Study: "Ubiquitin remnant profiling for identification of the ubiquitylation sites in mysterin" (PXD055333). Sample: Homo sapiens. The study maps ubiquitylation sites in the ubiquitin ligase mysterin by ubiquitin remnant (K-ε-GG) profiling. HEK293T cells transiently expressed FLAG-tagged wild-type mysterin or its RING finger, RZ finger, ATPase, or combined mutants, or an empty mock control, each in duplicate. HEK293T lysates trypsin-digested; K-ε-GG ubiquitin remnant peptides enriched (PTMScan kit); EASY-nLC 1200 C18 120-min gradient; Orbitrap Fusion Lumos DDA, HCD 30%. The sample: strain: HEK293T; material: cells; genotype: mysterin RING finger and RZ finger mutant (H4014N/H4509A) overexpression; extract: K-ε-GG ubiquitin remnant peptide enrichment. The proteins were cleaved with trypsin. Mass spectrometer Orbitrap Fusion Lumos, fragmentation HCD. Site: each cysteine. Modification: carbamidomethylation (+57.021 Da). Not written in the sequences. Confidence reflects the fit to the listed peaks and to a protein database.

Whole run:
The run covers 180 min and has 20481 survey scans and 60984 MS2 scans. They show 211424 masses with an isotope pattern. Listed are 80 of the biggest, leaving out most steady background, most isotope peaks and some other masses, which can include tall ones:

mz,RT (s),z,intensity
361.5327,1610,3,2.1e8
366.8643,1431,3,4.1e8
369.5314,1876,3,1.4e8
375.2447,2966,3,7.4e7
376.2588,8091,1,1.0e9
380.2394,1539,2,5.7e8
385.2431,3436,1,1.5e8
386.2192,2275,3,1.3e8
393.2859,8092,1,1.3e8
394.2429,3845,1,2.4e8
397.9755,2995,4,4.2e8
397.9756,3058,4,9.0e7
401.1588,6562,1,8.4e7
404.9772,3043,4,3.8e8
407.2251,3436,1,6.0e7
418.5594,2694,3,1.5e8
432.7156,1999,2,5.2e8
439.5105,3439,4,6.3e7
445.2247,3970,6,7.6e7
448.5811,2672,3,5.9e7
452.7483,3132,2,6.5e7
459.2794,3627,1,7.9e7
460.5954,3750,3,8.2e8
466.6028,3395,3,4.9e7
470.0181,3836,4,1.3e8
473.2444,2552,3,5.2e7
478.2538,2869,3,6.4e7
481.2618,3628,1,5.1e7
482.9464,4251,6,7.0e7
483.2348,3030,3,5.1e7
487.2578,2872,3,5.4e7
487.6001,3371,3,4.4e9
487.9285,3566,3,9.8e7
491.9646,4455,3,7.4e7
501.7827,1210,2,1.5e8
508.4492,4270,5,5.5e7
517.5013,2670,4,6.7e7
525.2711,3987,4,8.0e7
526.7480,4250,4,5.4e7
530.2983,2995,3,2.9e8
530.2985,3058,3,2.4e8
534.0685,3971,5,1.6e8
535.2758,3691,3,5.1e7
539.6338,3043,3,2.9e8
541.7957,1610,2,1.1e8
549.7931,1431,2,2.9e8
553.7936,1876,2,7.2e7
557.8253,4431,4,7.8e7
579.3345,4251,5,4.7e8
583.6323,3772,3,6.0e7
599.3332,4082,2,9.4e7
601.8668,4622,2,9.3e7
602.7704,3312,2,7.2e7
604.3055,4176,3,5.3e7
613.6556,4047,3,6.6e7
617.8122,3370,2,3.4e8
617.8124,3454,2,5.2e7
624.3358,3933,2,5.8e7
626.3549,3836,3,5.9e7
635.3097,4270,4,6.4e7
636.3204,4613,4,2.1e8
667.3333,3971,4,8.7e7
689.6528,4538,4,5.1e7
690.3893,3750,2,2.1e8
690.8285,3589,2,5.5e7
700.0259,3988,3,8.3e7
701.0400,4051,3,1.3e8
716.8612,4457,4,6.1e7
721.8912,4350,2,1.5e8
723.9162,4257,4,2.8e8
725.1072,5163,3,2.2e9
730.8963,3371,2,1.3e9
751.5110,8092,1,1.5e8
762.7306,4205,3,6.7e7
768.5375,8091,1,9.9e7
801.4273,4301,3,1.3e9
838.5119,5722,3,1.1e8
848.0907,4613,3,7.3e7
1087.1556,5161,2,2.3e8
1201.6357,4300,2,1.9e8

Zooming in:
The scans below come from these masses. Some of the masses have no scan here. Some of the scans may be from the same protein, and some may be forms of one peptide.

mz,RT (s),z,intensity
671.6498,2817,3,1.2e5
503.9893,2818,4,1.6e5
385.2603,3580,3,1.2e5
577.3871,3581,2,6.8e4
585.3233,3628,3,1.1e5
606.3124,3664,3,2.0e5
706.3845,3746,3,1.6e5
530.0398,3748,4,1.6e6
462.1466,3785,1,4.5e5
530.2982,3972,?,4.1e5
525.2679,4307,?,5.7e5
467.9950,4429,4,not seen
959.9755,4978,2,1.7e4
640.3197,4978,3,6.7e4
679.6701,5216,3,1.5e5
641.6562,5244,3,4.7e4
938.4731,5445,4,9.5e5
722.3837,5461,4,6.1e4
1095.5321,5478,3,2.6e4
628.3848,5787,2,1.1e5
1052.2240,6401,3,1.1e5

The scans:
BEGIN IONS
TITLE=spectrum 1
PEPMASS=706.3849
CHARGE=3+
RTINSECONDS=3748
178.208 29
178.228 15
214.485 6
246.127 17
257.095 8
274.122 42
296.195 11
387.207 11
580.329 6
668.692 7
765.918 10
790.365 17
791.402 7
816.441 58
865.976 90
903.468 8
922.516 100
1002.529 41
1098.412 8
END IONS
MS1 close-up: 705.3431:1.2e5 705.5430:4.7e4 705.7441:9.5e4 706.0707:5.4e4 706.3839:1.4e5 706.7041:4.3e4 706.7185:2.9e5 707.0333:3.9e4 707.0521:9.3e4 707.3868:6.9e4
Peaks accounted for: 580.329 [y(10)(2+)], 765.918 [y(12)(2+)], 816.441 [y(13)(2+)], 865.976 [y(14)(2+)], 922.516 [y(15)(2+)], 1002.529 [y(16)(2+)], 668.692 [y(16)(3+)], 274.122 [b(2)], 387.207 [b(3)], 246.127 [a(2)]
Ranking:
1. ICIVTK[GG]EGIREETVSLR 90%
Protein: Proteasome subunit beta type-1 (PSMB1, P20618)

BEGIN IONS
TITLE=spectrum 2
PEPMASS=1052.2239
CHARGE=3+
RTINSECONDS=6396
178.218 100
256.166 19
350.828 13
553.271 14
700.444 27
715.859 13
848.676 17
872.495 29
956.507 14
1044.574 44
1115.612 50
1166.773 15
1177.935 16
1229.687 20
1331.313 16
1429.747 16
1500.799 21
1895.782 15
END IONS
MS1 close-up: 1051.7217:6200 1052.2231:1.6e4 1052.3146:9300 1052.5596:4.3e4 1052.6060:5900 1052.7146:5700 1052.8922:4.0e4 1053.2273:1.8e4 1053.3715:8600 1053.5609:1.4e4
Peaks accounted for: 700.444 [y(6)], 872.495 [y(8)], 1044.574 [y(10)], 1115.612 [y(11)], 1429.747 [y(14)], 1500.799 [y(15)], 256.166 [b(3)]
Ranking:
1. AAIISAEGDSK[GG]AAELIANSLATAGDGLIELR 60%
Protein: Prohibitin 1 (PHB1, P35232), if the peptide is right

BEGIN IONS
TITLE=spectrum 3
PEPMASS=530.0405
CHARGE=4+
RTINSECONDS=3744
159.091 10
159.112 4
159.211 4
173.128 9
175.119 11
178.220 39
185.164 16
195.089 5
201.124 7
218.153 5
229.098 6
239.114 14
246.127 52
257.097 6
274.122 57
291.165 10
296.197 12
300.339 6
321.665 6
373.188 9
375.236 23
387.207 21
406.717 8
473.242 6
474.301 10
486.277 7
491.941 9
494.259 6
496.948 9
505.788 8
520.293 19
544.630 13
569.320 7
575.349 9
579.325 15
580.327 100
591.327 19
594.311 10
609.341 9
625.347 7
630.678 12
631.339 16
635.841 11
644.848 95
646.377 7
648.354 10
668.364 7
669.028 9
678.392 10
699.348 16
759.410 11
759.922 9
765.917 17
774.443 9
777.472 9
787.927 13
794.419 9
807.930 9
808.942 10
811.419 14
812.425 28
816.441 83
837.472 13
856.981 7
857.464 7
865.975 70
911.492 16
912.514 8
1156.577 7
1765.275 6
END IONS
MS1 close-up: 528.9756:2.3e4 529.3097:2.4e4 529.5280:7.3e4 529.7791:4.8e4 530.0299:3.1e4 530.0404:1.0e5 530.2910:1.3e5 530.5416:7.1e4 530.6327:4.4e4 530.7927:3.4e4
The same neutral mass as scan 1, at another charge and at about the same time. Recurring here: scan 1's b(2), b(3), y(10)(2+), y(12)(2+), y(13)(2+) and y(14)(2+).
Peaks accounted for: 175.119 [y(1)], 375.236 [y(3)], 474.301 [y(4)], 575.349 [y(5)], 580.327 [y(10)(2+)], 644.848 [y(11)(2+)], 765.917 [y(12)(2+)], 816.441 [y(13)(2+)], 544.630 [y(13)(3+)], 865.975 [y(14)(2+)], 274.122 [b(2)], 387.207 [b(3)], 486.277 [b(4)], 648.354 [b(16)(3+)], 635.841 [y(11)-H2O(2+)], 807.930 [y(13)-NH3(2+)], 857.464 [y(14)-NH3(2+)], 406.717 [b(6)-NH3(2+)], 246.127 [a(2)], 173.128 [internal-VT-CO], 201.124 [internal-VT], 373.188 [internal-CIV]
Ranking:
1. ICIVTK[GG]EGIREETVSLR 99%
Protein: Proteasome subunit beta type-1 (PSMB1, P20618)

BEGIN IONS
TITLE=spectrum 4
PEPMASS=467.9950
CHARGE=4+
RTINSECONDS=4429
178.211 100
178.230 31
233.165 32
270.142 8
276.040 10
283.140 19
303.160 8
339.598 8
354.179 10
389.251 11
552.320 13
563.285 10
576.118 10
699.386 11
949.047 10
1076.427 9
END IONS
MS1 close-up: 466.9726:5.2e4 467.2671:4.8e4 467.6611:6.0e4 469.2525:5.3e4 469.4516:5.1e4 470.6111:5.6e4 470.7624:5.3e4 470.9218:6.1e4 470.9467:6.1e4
Peaks accounted for: 389.251 [y(2)], 552.320 [y(3)], 699.386 [y(4)], 354.179 [b(6)-NH3(2+)], 233.165 [a(2)]
Ranking:
1. FIYGKDVFEAFYK[GG]K 55%
Protein: Cullin-4B (CUL4B, Q13620), if the peptide is right

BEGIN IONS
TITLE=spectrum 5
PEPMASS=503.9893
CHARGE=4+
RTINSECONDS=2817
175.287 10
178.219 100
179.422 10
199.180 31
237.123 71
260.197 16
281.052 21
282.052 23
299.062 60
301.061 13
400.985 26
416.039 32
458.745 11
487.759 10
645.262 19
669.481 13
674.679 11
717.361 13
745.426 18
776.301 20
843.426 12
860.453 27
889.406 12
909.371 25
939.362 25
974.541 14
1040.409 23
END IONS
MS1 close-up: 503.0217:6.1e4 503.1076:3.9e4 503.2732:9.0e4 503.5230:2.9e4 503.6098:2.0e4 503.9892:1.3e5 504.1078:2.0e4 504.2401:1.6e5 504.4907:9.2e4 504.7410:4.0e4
Peaks accounted for: 260.197 [y(2)], 745.426 [y(5)], 860.453 [y(6)], 909.371 [b(8)], 1040.409 [b(9)], 843.426 [y(6)-NH3], 237.123 [a(2)]
Ranking:
1. TYDRDNSGMIDK[GG]NELK 90%
Protein: Programmed cell death protein 6 (PDCD6, O75340)

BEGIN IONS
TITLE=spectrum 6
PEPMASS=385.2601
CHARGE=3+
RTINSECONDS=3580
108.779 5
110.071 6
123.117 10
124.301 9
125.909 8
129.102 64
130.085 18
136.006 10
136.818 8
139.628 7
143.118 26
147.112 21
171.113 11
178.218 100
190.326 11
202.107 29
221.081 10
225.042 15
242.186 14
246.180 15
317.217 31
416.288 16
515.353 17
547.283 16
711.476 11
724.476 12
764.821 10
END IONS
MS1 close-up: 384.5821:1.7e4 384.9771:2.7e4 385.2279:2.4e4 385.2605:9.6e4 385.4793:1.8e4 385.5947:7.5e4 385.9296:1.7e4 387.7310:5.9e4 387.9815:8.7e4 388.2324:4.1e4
Peaks accounted for: 147.112 [y(1)], 246.180 [y(2)], 317.217 [y(3)], 416.288 [y(4)], 515.353 [y(5)], 242.186 [b(2)], 129.102 [y(1)-H2O], 130.085 [y(1)-NH3]
Ranking:
1. LKVGLQVVAVK 98%
Protein: 60 kDa heat shock protein, mitochondrial (HSPD1, P10809)

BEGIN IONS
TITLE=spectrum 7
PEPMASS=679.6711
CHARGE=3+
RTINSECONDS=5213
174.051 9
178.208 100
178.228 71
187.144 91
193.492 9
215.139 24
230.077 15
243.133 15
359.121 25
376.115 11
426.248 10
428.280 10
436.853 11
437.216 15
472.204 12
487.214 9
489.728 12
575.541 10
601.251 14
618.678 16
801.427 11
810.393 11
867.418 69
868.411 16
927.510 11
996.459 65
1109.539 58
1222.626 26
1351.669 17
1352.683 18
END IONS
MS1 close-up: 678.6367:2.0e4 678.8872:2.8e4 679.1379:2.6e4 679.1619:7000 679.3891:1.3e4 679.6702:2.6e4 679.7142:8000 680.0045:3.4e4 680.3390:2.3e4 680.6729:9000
Peaks accounted for: 437.216 [y(3)], 810.393 [y(5)], 867.418 [y(6)], 996.459 [y(7)], 1109.539 [y(8)], 1222.626 [y(9)], 1351.669 [y(10)], 215.139 [b(2)], 489.728 [y(7)-H2O(2+)], 187.144 [a(2)], 230.077 [internal-ND], 243.133 [internal-EL], 359.121 [internal-NDE], 472.204 [internal-LNDE], 1352.683 [y(10) M+1]
Ranking:
1. TLNDELEIIEGMK[GG]FDR 99%
Protein: 60 kDa heat shock protein, mitochondrial (HSPD1, P10809)

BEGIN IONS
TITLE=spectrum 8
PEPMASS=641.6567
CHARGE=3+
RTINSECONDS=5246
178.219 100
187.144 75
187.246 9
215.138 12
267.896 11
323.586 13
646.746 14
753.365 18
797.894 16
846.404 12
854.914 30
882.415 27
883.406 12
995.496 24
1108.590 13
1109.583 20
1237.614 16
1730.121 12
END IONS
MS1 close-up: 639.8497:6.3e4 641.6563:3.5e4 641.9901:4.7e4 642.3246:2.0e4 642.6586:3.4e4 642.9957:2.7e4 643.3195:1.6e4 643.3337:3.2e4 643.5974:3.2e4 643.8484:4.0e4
Against scan 7, the neutral mass is about 114.04 Da lighter. Shared peaks include scan 7's b(2). Shifted by that mass: that scan's y(6) to 753.365, y(7) to 882.415, y(8) to 995.496, y(9) to 1108.590, y(10) to 1237.614.
Peaks accounted for: 753.365 [y(6)], 882.415 [y(7)], 995.496 [y(8)], 1108.590 [y(9)], 1237.614 [y(10)], 797.894 [y(13)(2+)], 854.914 [y(14)(2+)], 215.138 [b(2)], 846.404 [y(14)-NH3(2+)], 187.144 [a(2)]
Ranking:
1. TLNDELEIIEGMKFDR 90%
Protein: 60 kDa heat shock protein, mitochondrial (HSPD1, P10809)

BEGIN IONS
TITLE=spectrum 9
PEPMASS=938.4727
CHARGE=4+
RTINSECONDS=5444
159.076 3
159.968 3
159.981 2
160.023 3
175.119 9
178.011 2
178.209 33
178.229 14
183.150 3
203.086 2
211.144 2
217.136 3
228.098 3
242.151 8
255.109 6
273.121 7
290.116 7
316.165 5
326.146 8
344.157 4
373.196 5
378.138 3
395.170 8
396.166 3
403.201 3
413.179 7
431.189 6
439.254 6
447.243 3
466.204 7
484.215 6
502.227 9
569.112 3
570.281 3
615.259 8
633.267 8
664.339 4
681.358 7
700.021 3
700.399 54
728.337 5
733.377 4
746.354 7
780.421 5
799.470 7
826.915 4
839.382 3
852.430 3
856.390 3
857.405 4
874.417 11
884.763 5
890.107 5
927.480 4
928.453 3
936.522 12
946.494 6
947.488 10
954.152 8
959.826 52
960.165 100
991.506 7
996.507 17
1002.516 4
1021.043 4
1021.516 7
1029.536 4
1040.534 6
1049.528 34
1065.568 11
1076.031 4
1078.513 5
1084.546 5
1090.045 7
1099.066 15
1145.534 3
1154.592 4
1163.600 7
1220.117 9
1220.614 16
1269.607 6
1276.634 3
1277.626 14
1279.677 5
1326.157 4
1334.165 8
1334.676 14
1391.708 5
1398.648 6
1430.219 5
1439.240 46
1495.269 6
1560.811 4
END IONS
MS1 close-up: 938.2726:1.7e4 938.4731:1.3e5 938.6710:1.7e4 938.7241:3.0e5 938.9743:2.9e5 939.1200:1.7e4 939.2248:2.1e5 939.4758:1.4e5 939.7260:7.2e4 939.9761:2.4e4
Peaks accounted for: 175.119 [y(1)], 700.399 [y(6)], 799.470 [y(7)], 936.522 [y(8)], 1065.568 [y(9)], 947.488 [y(15)(2+)], 1049.528 [y(17)(2+)], 700.021 [y(17)(3+)], 1099.066 [y(18)(2+)], 1220.117 [y(20)(2+)], 1277.626 [y(21)(2+)], 1334.165 [y(22)(2+)], 927.480 [y(23)(3+)], 1439.240 [y(24)(2+)], 959.826 [y(24)(3+)], 1002.516 [y(25)(3+)], 273.121 [b(4)], 344.157 [b(5)], 431.189 [b(6)], 502.227 [b(7)], 633.267 [b(8)], 746.354 [b(9)], 874.417 [b(10)], 1084.546 [b(12)], 1154.592 [b(32)(3+)], 1040.534 [y(17)-H2O(2+)], 1090.045 [y(18)-H2O(2+)], 1430.219 [y(24)-H2O(2+)], 255.109 [b(4)-H2O], 326.146 [b(5)-H2O], 413.179 [b(6)-H2O], 484.215 [b(7)-H2O], 615.259 [b(8)-H2O], 728.337 [b(9)-H2O], 856.390 [b(10)-H2O], 159.076 [internal-SA], 183.150 [internal-PL-CO], 203.086 [internal-AM], 211.144 [internal-PL], 242.151 [internal-LQ], 290.116 [internal-SAM], 403.201 [internal-SAML], 439.254 [internal-PLLD], 681.358 [internal-PLLDNQ], 960.165 [y(24)(3+) M+1], 1220.614 [y(20)(2+) M+1], 1334.676 [y(22)(2+) M+1]
Ranking:
1. AGGSASAMLQPLLDNQVGFK[GG]NMQNVEHVPLSLDR 99%
Protein: Proteasome subunit beta type-1 (PSMB1, P20618)

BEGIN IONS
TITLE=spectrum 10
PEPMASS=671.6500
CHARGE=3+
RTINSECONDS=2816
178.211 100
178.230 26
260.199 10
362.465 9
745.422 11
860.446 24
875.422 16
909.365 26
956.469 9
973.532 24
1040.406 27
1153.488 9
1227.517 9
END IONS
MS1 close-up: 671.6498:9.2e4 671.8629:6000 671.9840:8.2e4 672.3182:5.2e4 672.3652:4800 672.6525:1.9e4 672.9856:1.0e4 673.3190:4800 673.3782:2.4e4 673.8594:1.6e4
Same neutral mass as scan 5, at another charge and at about the same time. Shared peaks include scan 5's b(8), b(9), y(2), y(5) and y(6).
Peaks accounted for: 260.199 [y(2)], 745.422 [y(5)], 860.446 [y(6)], 973.532 [y(7)], 909.365 [b(8)], 1040.406 [b(9)], 1153.488 [b(10)]
Ranking:
1. TYDRDNSGMIDK[GG]NELK 90%
Protein: Programmed cell death protein 6 (PDCD6, O75340)

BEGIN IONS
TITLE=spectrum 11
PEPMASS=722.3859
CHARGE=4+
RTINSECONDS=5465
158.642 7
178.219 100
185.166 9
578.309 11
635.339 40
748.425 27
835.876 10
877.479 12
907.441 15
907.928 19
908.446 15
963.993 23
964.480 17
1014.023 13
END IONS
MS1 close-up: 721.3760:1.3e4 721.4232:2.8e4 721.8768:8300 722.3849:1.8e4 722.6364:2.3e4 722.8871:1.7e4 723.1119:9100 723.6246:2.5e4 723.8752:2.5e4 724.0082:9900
Peaks accounted for: 578.309 [y(6)], 635.339 [y(7)], 748.425 [y(8)], 907.441 [b(17)(2+)], 963.993 [b(18)(2+)]
Ranking:
1. LK[GG]AADPTFVMGHAMATGLVLIGTGSSVK 60%
Protein: Tetratricopeptide repeat protein 38 (TTC38, Q5R3I4), if the peptide is right

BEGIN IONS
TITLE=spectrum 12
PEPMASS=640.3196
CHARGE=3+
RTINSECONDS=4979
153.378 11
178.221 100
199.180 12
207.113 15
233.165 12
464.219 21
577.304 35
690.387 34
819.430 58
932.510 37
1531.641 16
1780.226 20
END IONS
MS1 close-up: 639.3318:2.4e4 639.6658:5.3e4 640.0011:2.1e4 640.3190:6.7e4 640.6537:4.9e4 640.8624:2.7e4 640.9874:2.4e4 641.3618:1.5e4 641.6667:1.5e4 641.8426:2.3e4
Peaks accounted for: 464.219 [y(4)], 577.304 [y(5)], 690.387 [y(6)], 819.430 [y(7)], 932.510 [y(8)]
Ranking:
1. DGK[GG]TLNDELEIIEGMK 90%
Protein: 60 kDa heat shock protein, mitochondrial (HSPD1, P10809)

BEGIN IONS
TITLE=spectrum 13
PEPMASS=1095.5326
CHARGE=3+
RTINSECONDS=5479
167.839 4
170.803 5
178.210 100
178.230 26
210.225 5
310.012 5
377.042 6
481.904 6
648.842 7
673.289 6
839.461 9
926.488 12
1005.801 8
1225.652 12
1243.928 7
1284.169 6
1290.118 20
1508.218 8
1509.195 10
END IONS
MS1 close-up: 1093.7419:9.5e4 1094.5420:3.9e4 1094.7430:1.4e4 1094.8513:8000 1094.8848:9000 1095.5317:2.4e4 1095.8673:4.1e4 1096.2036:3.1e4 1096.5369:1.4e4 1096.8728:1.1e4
Peaks accounted for: 839.461 [y(7)], 926.488 [y(8)], 1225.652 [y(10)], 648.842 [y(11)(2+)], 1508.218 [y(26)(2+)], 1005.801 [y(26)(3+)]
Ranking:
1. GVIPSSLFLQDDEDDDELAGK[GG]SPEDLPLR 60%
Protein: Wolframin (WFS1, O76024), if the peptide is right

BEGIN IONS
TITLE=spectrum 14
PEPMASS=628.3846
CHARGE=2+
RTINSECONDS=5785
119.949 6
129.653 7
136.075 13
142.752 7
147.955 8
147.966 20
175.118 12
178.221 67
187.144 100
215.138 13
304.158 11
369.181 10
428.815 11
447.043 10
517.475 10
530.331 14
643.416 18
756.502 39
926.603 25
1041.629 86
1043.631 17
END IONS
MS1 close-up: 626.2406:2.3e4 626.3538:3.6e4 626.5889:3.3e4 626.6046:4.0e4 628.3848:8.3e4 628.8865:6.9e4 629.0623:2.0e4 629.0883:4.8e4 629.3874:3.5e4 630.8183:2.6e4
Peaks accounted for: 175.118 [y(1)], 304.158 [y(2)], 530.331 [y(4)], 643.416 [y(5)], 756.502 [y(6)], 926.603 [y(8)], 1041.629 [y(9)], 215.138 [b(2)], 369.181 [b(4)-H2O], 187.144 [a(2)]
Ranking:
1. TIDGILLLIER 99%
Protein: Cullin-4B (CUL4B, Q13620) (or a close relative)

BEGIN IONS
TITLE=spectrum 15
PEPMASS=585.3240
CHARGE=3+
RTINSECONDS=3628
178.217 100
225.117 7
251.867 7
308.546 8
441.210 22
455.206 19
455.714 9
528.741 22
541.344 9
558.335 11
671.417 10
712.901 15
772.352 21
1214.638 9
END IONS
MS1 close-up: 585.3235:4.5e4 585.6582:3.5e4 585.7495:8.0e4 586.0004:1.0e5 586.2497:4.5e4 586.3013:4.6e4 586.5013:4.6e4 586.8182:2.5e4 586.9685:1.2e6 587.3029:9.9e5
Peaks accounted for: 558.335 [y(5)], 671.417 [y(6)]
Ranking:
1. QGSPLTQK[GG]ELAQLAR 60%
Protein: Spastin (SPAST, Q9UBP0), if the peptide is right

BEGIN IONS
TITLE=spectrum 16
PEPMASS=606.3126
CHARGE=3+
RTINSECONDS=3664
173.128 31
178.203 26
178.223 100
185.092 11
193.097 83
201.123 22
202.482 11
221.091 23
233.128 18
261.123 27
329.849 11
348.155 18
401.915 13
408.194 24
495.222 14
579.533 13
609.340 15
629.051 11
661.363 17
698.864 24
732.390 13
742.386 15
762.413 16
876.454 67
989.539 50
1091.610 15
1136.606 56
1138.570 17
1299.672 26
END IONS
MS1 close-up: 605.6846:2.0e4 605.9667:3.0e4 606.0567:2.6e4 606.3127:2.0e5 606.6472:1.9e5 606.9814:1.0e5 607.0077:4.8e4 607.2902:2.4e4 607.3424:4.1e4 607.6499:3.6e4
Peaks accounted for: 661.363 [y(5)], 762.413 [y(6)], 876.454 [y(7)], 989.539 [y(8)], 1136.606 [y(9)], 1299.672 [y(10)], 698.864 [y(11)(2+)], 742.386 [y(12)(2+)], 221.091 [b(2)], 1138.570 [b(10)-H2O], 193.097 [a(2)], 173.128 [internal-IS-CO], 185.092 [internal-SP], 201.123 [internal-IS], 233.128 [internal-PY-CO], 261.123 [internal-PY], 348.155 [internal-SPY], 408.194 [internal-PYF], 495.222 [internal-SPYF]
Ranking:
1. GYISPYFINTSK[GG]GQK 95%
2. GYISPYFINTSKGQK[GG] 5%
The fragments leave the site open.
Protein: 60 kDa heat shock protein, mitochondrial (HSPD1, P10809)

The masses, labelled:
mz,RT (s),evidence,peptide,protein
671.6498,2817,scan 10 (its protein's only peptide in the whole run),TYDRDNSGMIDK[GG]NELK,PDCD6 (rests on one peptide)
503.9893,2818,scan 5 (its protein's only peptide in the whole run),TYDRDNSGMIDK[GG]NELK,PDCD6 (rests on one peptide)
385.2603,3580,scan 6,LKVGLQVVAVK,HSPD1
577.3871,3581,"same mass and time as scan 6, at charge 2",LKVGLQVVAVK,HSPD1
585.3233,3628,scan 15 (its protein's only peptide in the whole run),QGSPLTQK[GG]ELAQLAR (uncertain),"SPAST, if the peptide is right (rests on one peptide)"
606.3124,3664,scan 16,GYISPYFINTSK[GG]GQK (site uncertain),HSPD1
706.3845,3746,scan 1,ICIVTK[GG]EGIREETVSLR,PSMB1
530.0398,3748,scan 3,ICIVTK[GG]EGIREETVSLR,PSMB1
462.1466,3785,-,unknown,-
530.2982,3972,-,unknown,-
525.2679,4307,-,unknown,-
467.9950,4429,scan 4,FIYGKDVFEAFYK[GG]K (uncertain),"CUL4B, if the peptide is right"
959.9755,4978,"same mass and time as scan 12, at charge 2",DGK[GG]TLNDELEIIEGMK,HSPD1
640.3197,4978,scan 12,DGK[GG]TLNDELEIIEGMK,HSPD1
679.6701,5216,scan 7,TLNDELEIIEGMK[GG]FDR,HSPD1
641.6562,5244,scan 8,TLNDELEIIEGMKFDR,HSPD1
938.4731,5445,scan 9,AGGSASAMLQPLLDNQVGFK[GG]NMQNVEHVPLSLDR,PSMB1
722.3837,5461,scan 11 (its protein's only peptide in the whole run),LK[GG]AADPTFVMGHAMATGLVLIGTGSSVK (uncertain),"TTC38, if the peptide is right (rests on one peptide)"
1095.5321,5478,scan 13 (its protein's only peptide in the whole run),GVIPSSLFLQDDEDDDELAGK[GG]SPEDLPLR (uncertain),"WFS1, if the peptide is right (rests on one peptide)"
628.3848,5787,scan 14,TIDGILLLIER,CUL4B (or a close relative)
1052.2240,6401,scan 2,AAIISAEGDSK[GG]AAELIANSLATAGDGLIELR (uncertain),"PHB1, if the peptide is right"

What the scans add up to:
- Scans 1, 3 and 9: 2 peptides of Proteasome subunit beta type-1 (PSMB1, P20618). These scans cover residues 165-198 and 223-239 of its 241 residues.
- Scans 6, 7, 8, 12 and 16: 4 peptides of 60 kDa heat shock protein, mitochondrial (HSPD1, P10809). These scans cover residues 203-236 and 291-301 of its 573 residues.